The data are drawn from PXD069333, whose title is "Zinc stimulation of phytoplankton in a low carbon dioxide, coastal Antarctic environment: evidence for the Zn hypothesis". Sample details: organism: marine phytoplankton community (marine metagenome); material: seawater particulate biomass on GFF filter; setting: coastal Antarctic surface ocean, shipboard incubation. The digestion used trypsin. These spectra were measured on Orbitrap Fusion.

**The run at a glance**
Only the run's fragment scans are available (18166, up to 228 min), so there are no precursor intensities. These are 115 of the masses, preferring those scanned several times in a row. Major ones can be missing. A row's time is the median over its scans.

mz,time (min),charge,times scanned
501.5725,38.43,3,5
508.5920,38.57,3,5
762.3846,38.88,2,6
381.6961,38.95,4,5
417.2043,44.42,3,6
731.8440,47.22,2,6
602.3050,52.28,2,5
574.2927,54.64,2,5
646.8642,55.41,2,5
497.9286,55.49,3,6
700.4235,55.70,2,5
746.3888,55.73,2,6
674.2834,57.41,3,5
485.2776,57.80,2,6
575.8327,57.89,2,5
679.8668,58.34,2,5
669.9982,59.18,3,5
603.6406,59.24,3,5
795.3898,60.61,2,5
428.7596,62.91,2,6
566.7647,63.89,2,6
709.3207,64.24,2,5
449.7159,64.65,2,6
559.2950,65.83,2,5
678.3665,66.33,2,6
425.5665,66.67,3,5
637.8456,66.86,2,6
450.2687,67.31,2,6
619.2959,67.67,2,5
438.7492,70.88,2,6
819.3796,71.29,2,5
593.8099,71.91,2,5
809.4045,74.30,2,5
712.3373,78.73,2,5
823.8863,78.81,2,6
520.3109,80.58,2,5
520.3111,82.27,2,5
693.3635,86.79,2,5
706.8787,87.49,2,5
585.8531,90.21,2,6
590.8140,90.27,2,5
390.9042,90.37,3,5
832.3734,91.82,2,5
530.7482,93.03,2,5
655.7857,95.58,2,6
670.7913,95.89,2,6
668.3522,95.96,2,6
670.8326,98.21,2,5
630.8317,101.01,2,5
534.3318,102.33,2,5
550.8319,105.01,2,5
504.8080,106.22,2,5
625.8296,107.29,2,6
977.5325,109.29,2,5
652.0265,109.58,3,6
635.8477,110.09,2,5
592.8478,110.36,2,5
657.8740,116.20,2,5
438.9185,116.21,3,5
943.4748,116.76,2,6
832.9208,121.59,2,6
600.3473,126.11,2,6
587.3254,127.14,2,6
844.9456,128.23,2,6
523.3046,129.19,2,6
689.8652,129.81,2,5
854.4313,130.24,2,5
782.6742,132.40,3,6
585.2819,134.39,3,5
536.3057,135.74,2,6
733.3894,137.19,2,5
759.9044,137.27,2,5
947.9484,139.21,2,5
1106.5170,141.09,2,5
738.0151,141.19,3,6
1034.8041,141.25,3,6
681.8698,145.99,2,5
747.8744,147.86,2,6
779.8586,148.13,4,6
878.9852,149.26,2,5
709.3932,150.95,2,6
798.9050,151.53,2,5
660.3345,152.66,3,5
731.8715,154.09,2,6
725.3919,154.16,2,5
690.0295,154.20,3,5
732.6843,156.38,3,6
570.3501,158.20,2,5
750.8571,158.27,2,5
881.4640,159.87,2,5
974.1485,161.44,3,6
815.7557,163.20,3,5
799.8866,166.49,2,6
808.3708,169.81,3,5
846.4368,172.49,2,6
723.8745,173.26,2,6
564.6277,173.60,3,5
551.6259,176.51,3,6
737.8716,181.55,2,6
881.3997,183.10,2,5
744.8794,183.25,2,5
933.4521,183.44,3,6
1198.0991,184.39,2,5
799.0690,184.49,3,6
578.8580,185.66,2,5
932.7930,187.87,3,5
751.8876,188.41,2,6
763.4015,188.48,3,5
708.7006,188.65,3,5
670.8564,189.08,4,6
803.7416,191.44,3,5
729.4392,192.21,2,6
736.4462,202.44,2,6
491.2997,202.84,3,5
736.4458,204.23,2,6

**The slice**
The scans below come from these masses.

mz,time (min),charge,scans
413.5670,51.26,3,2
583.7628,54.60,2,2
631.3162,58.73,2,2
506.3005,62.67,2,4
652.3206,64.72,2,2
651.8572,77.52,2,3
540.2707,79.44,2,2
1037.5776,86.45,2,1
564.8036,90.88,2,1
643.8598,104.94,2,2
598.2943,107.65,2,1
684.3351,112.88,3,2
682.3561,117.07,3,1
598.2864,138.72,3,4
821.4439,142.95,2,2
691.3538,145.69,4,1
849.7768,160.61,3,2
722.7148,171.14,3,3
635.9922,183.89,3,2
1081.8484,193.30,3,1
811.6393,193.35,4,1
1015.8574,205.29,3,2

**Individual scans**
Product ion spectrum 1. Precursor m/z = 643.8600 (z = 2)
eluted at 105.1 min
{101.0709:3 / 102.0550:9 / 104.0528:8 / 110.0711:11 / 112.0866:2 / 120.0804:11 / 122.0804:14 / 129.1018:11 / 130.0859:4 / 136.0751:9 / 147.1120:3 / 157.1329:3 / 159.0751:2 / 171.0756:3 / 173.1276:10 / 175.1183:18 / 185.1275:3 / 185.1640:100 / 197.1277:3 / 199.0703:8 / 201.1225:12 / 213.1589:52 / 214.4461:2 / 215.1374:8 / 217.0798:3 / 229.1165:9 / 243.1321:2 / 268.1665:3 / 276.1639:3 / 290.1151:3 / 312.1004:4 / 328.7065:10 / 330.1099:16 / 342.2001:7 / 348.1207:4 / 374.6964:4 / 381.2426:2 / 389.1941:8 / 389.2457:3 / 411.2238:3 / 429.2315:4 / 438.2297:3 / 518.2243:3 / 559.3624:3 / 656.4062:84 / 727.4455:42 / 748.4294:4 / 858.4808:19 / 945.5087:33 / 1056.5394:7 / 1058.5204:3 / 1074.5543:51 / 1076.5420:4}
Matched peaks:
175.1183: y1
276.1639: y2
389.2457: y3
656.4062: y6
328.7065: y6++
727.4455: y7
858.4808: y8
945.5087: y9
1074.5543: y10
213.1589: b2
342.2001: b3
429.2315: b4
1056.5394: y10-H2O
411.2238: b4-H2O
185.1640: a2
197.1277: IT-H2O internal
199.0703: ES-H2O internal
201.1225: VE-CO internal
215.1374: IT internal
217.0798: ES internal
229.1165: VE internal
290.1151: SMA internal
330.1099: ESM-H2O internal
348.1207: ESM internal
102.0550: imm(E)
104.0528: imm(M)
112.0866: imm(R-NH3)
Possible sequences:
#1 LVESMAPGIITR 99%

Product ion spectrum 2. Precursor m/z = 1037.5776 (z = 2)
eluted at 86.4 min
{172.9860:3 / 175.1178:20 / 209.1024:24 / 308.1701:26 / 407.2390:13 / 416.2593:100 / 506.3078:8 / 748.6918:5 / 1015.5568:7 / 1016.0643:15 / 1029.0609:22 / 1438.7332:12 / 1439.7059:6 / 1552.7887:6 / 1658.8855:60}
Matched peaks:
175.1178: y1
416.2593: y4
209.1024: b2
308.1701: b3
407.2390: b4
506.3078: b5
1658.8855: b16
1438.7332: y14-NH3
1029.0609: prec-NH3++
Possible sequences:
#1 AHVVVIAATNRPNSIDGALR 90%

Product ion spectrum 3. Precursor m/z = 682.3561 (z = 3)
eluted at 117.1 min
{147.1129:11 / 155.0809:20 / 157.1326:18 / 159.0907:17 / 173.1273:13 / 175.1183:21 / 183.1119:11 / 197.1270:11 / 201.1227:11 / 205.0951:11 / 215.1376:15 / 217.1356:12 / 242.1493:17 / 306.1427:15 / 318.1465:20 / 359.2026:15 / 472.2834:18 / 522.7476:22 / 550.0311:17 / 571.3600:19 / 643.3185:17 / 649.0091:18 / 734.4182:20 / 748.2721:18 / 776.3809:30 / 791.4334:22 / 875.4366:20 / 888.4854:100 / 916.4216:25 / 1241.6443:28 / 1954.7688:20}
Matched peaks:
175.1183: y1
359.2026: y3
472.2834: y4
571.3600: y5
734.4182: y6
791.4334: y7
888.4854: y8
916.4216: b8
318.1465: PGY internal
Possible sequences:
#1 LKDISDEDIQPGYVLSPR 90%

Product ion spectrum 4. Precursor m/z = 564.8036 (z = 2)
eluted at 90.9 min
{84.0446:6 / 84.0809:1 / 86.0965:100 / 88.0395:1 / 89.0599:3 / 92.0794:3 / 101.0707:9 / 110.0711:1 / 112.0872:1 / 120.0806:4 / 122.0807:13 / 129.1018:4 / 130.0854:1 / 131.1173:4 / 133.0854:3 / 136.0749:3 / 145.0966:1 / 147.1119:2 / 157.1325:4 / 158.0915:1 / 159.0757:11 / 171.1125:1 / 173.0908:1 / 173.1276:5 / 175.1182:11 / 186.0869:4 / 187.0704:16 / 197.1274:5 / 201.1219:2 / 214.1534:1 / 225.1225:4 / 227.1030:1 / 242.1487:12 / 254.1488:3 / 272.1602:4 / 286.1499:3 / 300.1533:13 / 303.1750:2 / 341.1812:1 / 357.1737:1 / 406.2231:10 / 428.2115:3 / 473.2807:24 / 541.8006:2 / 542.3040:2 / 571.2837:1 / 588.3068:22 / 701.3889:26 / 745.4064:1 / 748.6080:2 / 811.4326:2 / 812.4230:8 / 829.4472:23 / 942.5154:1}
Matched peaks:
175.1182: y1
303.1750: y2
701.3889: y6
829.4472: y7
187.0704: b2
300.1533: b3
428.2115: b4
158.0915: y1-NH3
286.1499: y2-NH3
811.4326: y7-H2O
812.4230: y7-NH3
406.2231: y7-H2O++
159.0757: a2
272.1602: a3
171.1125: VA internal
214.1534: LQ-CO internal
242.1487: LQ internal
357.1737: DLQ internal
84.0446: imm(E-H2O)
86.0965: imm(L/I)
88.0395: imm(D)
101.0707: imm(Q)
112.0872: imm(R-NH3)
Possible sequences:
#1 ADLQVAVEQR 75%
#2 other 25%

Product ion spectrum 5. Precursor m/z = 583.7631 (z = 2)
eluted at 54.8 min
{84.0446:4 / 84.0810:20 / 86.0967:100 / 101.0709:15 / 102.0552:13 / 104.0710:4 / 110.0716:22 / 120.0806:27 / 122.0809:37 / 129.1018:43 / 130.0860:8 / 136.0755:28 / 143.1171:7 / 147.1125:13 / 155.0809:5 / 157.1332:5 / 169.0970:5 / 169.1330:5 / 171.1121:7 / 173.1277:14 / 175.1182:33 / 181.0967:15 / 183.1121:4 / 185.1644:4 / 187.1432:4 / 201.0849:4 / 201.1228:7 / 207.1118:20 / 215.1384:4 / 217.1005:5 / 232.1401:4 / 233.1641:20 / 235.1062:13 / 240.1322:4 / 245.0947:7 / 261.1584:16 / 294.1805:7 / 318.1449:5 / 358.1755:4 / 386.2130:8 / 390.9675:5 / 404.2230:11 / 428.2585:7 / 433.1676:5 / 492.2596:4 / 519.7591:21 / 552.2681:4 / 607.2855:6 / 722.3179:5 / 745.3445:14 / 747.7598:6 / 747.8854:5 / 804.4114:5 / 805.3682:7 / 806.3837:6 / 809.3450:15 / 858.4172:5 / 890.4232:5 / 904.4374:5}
Matched peaks:
175.1182: y1
232.1401: y2
492.2596: y4
607.2855: y5
722.3179: y6
809.3450: y7
245.0947: b2
358.1755: b3
428.2585: y4-CH4SO
745.3445: y7-CH4SO
181.0967: b2-CH4SO
294.1805: b3-CH4SO
217.1005: a2
318.1449: LM[Oxidation]G internal
86.0967: imm(L/I)
Possible sequences:
#1 M[Oxidation]PISDDLM[Oxidation]GR 99%

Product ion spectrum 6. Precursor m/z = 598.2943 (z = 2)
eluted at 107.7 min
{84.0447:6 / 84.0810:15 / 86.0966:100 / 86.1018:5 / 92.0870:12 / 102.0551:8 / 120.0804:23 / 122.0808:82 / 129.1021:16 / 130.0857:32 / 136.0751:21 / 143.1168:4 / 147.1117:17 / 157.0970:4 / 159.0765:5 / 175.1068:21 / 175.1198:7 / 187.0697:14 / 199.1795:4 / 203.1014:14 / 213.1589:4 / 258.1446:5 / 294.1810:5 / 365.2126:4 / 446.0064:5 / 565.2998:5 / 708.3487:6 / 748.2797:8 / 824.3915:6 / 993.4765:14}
Matched peaks:
147.1117: y1
294.1810: y2
365.2126: y3
708.3487: y6
993.4765: y9
203.1014: b2
129.1021: y1-H2O
130.0857: y1-NH3
175.1068: a2
159.0765: TG internal
187.0697: GE internal
84.0447: imm(E-H2O)
84.0810: imm(K-NH3)
86.0966: imm(L/I)
102.0551: imm(E)
120.0804: imm(F)
Possible sequences:
#1 TTGEVDLDAFK 99%

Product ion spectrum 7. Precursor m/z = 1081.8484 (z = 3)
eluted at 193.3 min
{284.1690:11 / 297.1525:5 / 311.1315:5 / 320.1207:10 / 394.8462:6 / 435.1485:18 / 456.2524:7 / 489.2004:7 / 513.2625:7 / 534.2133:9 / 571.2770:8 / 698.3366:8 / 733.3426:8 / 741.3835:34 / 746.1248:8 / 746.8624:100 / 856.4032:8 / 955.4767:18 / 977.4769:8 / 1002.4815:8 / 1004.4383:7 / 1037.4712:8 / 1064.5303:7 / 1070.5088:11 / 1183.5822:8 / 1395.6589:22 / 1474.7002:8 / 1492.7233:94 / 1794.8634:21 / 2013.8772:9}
Matched peaks:
284.1690: y2
456.2524: y4
571.2770: y5
741.3835: y7
856.4032: y8
955.4767: y9
1070.5088: y10
1183.5822: y11
1395.6589: y13
698.3366: y13++
1492.7233: y14
746.8624: y14++
320.1207: b3
435.1485: b4
534.2133: b5
1474.7002: y14-H2O
Possible sequences:
#1 GFDDVLAEAQALGYAETPPDLDVDGIDTAHK 90%

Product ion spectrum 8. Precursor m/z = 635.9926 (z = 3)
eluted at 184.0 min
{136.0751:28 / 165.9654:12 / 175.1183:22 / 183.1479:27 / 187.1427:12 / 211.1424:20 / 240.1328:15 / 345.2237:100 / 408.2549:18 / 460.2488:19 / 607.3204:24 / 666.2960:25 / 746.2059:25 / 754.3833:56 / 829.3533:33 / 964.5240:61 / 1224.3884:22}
Matched peaks:
175.1183: y1
345.2237: y3
460.2488: y4
607.3204: y5
754.3833: y6
964.5240: y8
666.2960: b5
829.3533: b6
183.1479: LP-CO internal
211.1424: LP internal
136.0751: imm(Y)
Possible sequences:
#1 LDYHHYLPIFFDGLR 50%
#2 LDYHHYLPIFFDGIR 50%

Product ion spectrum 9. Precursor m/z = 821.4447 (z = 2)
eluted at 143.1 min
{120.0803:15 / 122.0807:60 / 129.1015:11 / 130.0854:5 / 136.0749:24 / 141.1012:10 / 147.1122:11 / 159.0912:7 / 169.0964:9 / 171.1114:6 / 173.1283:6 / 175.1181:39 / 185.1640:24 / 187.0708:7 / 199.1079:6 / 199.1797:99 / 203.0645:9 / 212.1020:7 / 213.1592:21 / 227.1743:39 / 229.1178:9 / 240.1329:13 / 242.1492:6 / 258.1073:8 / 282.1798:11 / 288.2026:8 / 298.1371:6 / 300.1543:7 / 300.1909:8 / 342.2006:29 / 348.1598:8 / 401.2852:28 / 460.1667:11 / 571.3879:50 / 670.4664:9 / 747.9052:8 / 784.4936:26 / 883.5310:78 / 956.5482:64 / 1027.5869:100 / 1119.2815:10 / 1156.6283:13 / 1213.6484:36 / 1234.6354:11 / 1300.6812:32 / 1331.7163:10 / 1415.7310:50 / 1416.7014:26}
Matched peaks: no assignments
Possible sequences: not identified

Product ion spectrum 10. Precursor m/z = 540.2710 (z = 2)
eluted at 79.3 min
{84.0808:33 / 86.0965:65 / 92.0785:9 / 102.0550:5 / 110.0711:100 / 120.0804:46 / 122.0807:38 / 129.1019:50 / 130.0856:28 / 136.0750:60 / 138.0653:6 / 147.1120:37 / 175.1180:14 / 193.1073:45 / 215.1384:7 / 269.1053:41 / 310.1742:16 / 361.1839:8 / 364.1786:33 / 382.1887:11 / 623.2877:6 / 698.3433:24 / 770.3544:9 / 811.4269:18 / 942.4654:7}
Matched peaks:
147.1120: y1
310.1742: y2
698.3433: y6
811.4269: y7
942.4654: y8
269.1053: b2
382.1887: b3
623.2877: b6
770.3544: b7
129.1019: y1-H2O
130.0856: y1-NH3
364.1786: b3-H2O
84.0808: imm(K-NH3)
86.0965: imm(L/I)
110.0711: imm(H)
120.0804: imm(F)
136.0750: imm(Y)
Possible sequences:
#1 HMLPSGFYK 99%

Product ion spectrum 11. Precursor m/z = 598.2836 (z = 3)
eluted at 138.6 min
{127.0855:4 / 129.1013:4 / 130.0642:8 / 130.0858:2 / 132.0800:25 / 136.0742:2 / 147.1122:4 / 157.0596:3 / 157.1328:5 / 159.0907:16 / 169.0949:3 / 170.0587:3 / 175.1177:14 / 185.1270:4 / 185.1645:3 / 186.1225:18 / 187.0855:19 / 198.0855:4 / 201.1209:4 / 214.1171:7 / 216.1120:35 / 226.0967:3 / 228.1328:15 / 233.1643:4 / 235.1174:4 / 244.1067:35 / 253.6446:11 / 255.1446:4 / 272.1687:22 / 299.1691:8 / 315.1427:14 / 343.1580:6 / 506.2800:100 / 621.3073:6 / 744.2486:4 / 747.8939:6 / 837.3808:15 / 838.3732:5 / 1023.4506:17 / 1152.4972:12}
Matched peaks: no assignments
Possible sequences: no confident match

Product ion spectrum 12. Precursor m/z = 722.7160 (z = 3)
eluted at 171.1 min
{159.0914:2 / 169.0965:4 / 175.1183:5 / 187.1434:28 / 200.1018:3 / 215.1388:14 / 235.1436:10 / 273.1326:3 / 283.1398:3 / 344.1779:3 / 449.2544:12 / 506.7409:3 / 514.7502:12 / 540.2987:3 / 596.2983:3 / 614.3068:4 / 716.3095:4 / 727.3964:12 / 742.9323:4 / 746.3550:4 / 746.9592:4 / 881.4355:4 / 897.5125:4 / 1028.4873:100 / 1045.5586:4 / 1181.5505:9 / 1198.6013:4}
Matched peaks:
175.1183: y1
1028.4873: y8
514.7502: y8++
727.3964: b7
881.4355: b16-NH3++
187.1434: LT-CO internal
215.1388: LT internal
Possible sequences:
#1 GIINDLTAVQLDMKEHNVR 60%
#2 other 40%

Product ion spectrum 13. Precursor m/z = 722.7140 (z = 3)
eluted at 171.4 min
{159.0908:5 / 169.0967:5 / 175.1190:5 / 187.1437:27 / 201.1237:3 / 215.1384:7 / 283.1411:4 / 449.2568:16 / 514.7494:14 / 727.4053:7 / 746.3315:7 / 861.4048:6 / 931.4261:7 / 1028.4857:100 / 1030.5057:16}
Matched peaks:
175.1190: y1
1028.4857: y8
514.7494: y8++
727.4053: b7
187.1437: LT-CO internal
215.1384: LT internal
Possible sequences:
#1 GIINDLTAVQLDMKEHNVR 60%
#2 other 40%

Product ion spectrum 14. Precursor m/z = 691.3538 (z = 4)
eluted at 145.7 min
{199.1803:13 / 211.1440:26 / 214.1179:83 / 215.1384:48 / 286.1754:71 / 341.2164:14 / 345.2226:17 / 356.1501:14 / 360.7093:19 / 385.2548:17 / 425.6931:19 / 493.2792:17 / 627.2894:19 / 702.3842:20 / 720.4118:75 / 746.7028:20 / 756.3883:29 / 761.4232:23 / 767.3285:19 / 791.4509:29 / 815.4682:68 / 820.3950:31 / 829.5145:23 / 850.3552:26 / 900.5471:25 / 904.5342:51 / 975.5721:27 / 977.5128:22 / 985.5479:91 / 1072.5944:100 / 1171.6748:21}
Matched peaks:
385.2548: y3
720.4118: y6
360.7093: y6++
791.4509: y7
904.5342: y8
975.5721: y9
767.3285: b8
214.1179: AAA internal
Possible sequences:
#1 AEHAASAETAYTAATQAAAALAPTHPIR 60%
#2 other 40%

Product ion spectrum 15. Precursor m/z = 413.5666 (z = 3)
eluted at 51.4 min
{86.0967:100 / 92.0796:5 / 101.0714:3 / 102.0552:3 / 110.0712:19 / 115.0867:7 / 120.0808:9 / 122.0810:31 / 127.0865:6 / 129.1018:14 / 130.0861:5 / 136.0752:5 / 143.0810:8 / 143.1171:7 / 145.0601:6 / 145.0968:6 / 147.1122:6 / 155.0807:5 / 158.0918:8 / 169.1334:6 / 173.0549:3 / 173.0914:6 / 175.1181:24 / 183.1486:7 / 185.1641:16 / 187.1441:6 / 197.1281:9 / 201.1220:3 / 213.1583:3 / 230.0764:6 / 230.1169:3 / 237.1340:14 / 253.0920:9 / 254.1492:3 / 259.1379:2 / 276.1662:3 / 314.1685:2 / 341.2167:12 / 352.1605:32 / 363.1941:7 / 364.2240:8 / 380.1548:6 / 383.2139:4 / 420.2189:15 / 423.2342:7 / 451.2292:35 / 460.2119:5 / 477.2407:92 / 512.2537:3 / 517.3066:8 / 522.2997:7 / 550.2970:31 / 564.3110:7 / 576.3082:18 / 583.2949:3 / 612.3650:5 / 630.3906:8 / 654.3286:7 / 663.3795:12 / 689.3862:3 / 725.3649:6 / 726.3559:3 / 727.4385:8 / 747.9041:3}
Matched peaks:
175.1181: y1
276.1662: y2
363.1941: y3
420.2189: y4
477.2407: y5
576.3082: y6
689.3862: y7
237.1340: b2
352.1605: b3
451.2292: b4
550.2970: b5
663.3795: b6
158.0918: y1-NH3
259.1379: y2-NH3
460.2119: y5-NH3
230.1169: y5-H2O++
423.2342: a4
522.2997: a5
145.0601: GS internal
185.1641: VL-CO internal
213.1583: VL internal
253.0920: HD internal
314.1685: DVV internal
86.0967: imm(L/I)
110.0712: imm(H)
Possible sequences:
#1 VHDVVLVGGSTR 99%

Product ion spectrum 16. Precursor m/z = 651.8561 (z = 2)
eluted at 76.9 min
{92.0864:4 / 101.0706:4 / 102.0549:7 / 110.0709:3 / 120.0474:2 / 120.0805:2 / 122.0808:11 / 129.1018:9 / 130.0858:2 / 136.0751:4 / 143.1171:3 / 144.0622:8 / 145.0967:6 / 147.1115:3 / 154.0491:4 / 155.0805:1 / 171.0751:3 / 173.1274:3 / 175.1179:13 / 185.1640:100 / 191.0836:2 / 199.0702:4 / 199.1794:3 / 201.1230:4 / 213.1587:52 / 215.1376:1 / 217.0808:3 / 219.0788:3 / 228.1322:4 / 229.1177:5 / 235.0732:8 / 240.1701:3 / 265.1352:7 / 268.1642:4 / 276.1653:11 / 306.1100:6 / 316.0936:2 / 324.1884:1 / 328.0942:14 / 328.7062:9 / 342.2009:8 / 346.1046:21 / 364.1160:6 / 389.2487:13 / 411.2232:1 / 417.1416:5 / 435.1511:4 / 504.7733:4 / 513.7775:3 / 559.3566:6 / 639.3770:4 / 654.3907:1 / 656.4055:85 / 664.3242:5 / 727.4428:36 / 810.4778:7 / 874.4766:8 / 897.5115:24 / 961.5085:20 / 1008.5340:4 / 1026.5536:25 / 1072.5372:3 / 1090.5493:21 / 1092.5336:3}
Relative to scan 1, this peptide measures about 15.99 Da heavier. Shared peaks include scan 1's b2, b3, y1, y2, y3, y6, y6++ and y7. Moved by the same mass: scan 1's y8 to 874.4766, y9 to 961.5085, y10 to 1090.5493.
Matched peaks:
175.1179: y1
276.1653: y2
389.2487: y3
559.3566: y5
656.4055: y6
328.7062: y6++
727.4428: y7
874.4766: y8
961.5085: y9
1090.5493: y10
213.1587: b2
342.2009: b3
639.3770: y6-NH3
810.4778: y8-CH4SO
897.5115: y9-CH4SO
1026.5536: y10-CH4SO
1072.5372: y10-H2O
324.1884: b3-H2O
411.2232: b4-H2O
185.1640: a2
155.0805: PG internal
191.0836: M[Oxidation]A-CO internal
199.0702: ES-H2O internal
201.1230: VE-CO internal
215.1376: IT internal
217.0808: ES internal
219.0788: M[Oxidation]A internal
229.1177: VE internal
235.0732: SM[Oxidation] internal
268.1642: PGI internal
306.1100: SM[Oxidation]A internal
346.1046: ESM[Oxidation]-H2O internal
364.1160: ESM[Oxidation] internal
435.1511: ESM[Oxidation]A internal
102.0549: imm(E)
Possible sequences:
#1 LVESM[Oxidation]APGIITR 99%

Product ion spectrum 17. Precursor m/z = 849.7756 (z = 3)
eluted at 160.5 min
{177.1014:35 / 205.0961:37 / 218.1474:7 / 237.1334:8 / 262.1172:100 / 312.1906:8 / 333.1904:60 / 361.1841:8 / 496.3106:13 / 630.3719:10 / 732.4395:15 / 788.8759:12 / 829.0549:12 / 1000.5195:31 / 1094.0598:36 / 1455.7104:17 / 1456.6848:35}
Matched peaks:
218.1474: y2
630.3719: y6
1000.5195: y10
1455.7104: y14
1094.0598: y21++
205.0961: b2
262.1172: b3
361.1841: b4
177.1014: a2
333.1904: a4
237.1334: VH internal
312.1906: PTL internal
496.3106: PTLIA internal
Possible sequences:
#1 GFGVPTLIAVHPENDPTGDGLEIAK 90%

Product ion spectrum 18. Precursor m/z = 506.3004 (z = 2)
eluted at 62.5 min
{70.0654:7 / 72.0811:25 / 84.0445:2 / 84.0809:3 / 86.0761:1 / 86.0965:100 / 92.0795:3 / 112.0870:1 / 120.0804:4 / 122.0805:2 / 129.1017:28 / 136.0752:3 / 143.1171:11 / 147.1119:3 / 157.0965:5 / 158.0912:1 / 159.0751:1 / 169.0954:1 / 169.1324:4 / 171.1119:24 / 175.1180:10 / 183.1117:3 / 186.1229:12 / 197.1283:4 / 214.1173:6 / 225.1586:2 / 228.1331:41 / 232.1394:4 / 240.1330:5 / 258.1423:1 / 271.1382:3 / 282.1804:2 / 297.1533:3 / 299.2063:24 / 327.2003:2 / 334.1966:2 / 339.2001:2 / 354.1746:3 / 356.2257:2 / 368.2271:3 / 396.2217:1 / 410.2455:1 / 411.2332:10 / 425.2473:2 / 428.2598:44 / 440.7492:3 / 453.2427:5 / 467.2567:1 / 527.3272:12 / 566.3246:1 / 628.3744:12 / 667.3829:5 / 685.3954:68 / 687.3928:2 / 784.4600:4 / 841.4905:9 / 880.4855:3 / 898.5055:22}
Matched peaks:
175.1180: y1
232.1394: y2
428.2598: y4
527.3272: y5
628.3744: y6
685.3954: y7
157.0965: b2
214.1173: b3
327.2003: b4
158.0912: y1-NH3
410.2455: y4-H2O
411.2332: y4-NH3
667.3829: y7-H2O
334.1966: y7-H2O++
467.2567: b6-H2O
566.3246: b7-H2O
129.1017: a2
186.1229: a3
299.2063: a4
143.1171: GI-CO internal
159.0751: GT internal
169.1324: VP-CO internal
171.1119: GI internal
197.1283: VP internal
228.1331: GGI internal
240.1330: GTV-H2O internal
258.1423: GTV internal
70.0654: imm(P)
72.0811: imm(V)
86.0965: imm(L/I)
112.0870: imm(R-NH3)
Possible sequences:
#1 VGGIGTVPVGR 99%

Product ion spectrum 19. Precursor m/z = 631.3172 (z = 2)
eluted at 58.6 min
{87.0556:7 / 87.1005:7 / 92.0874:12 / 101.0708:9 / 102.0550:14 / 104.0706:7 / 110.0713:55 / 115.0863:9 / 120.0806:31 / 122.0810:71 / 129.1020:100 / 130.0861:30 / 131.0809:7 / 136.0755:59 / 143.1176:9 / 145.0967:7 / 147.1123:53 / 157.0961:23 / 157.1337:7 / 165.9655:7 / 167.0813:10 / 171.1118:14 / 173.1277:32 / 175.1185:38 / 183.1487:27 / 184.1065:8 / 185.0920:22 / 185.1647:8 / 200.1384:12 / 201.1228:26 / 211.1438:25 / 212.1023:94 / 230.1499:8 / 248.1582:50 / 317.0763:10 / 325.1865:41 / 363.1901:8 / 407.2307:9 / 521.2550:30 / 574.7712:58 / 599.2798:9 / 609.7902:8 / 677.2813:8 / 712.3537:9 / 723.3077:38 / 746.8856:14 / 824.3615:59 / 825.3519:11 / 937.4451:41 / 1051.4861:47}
Matched peaks:
147.1123: y1
248.1582: y2
363.1901: y3
521.2550: y5
723.3077: y7
824.3615: y8
937.4451: y9
1051.4861: y10
574.7712: y11++
211.1438: b2
325.1865: b3
129.1020: y1-H2O
130.0861: y1-NH3
230.1499: y2-H2O
183.1487: a2
87.0556: imm(N)
Possible sequences:
#1 IPNLTSDGTDTK 99%

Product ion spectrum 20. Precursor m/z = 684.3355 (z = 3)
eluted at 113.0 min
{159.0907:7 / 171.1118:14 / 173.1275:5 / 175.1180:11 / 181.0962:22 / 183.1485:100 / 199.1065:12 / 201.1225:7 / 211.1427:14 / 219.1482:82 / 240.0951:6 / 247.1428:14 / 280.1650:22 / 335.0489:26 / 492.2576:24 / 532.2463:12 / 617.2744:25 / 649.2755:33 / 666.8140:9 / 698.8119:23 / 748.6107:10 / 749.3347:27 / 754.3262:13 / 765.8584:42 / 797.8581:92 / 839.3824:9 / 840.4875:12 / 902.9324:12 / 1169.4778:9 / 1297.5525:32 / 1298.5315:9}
Matched peaks:
175.1180: y1
492.2576: y4
754.3262: y6
1169.4778: y10
1297.5525: y12
649.2755: y12++
698.8119: y13++
749.3347: y14++
797.8581: y15++
902.9324: y17++
247.1428: b2
617.2744: y12-CH4SO++
666.8140: y13-CH4SO++
765.8584: y15-CH4SO++
219.1482: a2
171.1118: PT-CO internal
173.1275: TV-CO internal
181.0962: PT-H2O internal
183.1485: PL-CO internal
199.1065: PT internal
201.1225: TV internal
211.1427: PL internal
Possible sequences:
#1 FVPLPTVGAGDDKM[Oxidation]DVMSR 95%

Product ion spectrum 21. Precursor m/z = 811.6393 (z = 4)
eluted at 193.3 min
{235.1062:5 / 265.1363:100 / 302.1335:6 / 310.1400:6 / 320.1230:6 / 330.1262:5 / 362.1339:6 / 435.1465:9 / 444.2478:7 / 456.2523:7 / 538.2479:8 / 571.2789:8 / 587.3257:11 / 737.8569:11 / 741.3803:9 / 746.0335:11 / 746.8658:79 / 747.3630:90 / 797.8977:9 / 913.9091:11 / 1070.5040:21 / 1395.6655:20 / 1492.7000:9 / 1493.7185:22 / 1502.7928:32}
The same neutral mass as scan 7, at another charge and at about the same time. Shared peaks include scan 7's b4, y4, y5, y7, y10, y13, y14 and y14++.
Matched peaks:
456.2523: y4
571.2789: y5
741.3803: y7
1070.5040: y10
1395.6655: y13
1492.7000: y14
746.8658: y14++
320.1230: b3
435.1465: b4
737.8569: y14-H2O++
302.1335: AET internal
310.1400: PPD internal
330.1262: DDV internal
538.2479: PPDLD internal
747.3630: y14++ isotope
Possible sequences:
#1 GFDDVLAEAQALGYAETPPDLDVDGIDTAHK 90%

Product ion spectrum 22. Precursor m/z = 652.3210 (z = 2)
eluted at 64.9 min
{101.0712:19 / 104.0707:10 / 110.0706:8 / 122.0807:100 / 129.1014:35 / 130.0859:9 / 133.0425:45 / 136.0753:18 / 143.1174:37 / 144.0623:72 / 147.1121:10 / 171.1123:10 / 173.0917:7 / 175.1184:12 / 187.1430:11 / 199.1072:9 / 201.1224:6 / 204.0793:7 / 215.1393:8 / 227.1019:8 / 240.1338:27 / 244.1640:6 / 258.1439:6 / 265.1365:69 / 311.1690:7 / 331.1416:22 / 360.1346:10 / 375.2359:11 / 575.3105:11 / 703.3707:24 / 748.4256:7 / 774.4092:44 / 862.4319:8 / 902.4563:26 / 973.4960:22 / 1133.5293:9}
Matched peaks:
175.1184: y1
575.3105: y4
703.3707: y5
774.4092: y6
902.4563: y8
973.4960: y9
331.1416: b3
360.1346: C[Carbamidomethyl]AAG internal
101.0712: imm(Q)
133.0425: imm(C(cam))
Possible sequences:
#1 VC[Carbamidomethyl]AAGAAQPM[Oxidation]RR 90%

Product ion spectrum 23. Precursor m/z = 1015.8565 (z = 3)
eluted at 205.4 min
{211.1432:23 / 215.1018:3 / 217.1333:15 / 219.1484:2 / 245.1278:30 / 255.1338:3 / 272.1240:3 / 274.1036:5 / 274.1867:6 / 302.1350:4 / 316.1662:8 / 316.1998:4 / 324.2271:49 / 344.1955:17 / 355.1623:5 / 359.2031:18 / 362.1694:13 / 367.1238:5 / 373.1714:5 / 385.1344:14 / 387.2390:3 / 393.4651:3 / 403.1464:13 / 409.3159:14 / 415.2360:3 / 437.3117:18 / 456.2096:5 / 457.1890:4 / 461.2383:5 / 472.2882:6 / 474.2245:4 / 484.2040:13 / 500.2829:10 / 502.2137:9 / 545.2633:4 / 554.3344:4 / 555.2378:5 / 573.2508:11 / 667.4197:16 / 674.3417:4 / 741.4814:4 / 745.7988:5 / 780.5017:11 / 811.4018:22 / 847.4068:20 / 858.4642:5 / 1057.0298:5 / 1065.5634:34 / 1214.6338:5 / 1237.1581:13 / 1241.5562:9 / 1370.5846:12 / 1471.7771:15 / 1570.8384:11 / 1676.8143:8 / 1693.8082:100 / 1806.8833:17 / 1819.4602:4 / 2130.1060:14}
Matched peaks:
274.1867: y2
500.2829: y4
674.3417: y6
811.4018: y7
1241.5562: y11
1370.5846: y12
1693.8082: y15
847.4068: y15++
1806.8833: y16
2130.1060: y19
1065.5634: y19++
1237.1581: y22++
403.1464: b4
502.2137: b5
573.2508: b6
1057.0298: y19-NH3++
385.1344: b4-H2O
484.2040: b5-H2O
555.2378: b6-H2O
211.1432: PI internal
215.1018: DV internal
217.1333: PF-CO internal
245.1278: PF internal
272.1240: SSP internal
274.1036: ASD internal
302.1350: SDV internal
316.1662: APF internal
324.2271: PIL internal
344.1955: PFV internal
373.1714: ASDV internal
415.2360: VAPF internal
437.3117: PILL internal
554.3344: PFVPI internal
667.4197: PFVPIL internal
Possible sequences:
#1 EASDVAPFVPILLPLLENNSDHSSPEVR 90%

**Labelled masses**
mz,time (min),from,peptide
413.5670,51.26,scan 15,VHDVVLVGGSTR
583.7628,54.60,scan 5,M[Oxidation]PISDDLM[Oxidation]GR
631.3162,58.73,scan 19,IPNLTSDGTDTK
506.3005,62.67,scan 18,VGGIGTVPVGR
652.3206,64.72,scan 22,VC[Carbamidomethyl]AAGAAQPM[Oxidation]RR
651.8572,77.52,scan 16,LVESM[Oxidation]APGIITR
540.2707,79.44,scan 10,HMLPSGFYK
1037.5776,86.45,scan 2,AHVVVIAATNRPNSIDGALR
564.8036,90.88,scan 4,ADLQVAVEQR (uncertain)
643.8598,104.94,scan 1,LVESMAPGIITR
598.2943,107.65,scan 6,TTGEVDLDAFK
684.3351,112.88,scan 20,FVPLPTVGAGDDKM[Oxidation]DVMSR
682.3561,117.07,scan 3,LKDISDEDIQPGYVLSPR
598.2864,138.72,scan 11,unknown
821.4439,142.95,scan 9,unknown
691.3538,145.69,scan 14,AEHAASAETAYTAATQAAAALAPTHPIR (uncertain)
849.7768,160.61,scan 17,GFGVPTLIAVHPENDPTGDGLEIAK
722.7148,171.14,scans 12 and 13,GIINDLTAVQLDMKEHNVR (uncertain)
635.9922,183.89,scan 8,LDYHHYLPIFFDGLR (I or L uncertain)
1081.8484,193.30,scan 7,GFDDVLAEAQALGYAETPPDLDVDGIDTAHK
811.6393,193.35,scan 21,GFDDVLAEAQALGYAETPPDLDVDGIDTAHK
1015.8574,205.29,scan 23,EASDVAPFVPILLPLLENNSDHSSPEVR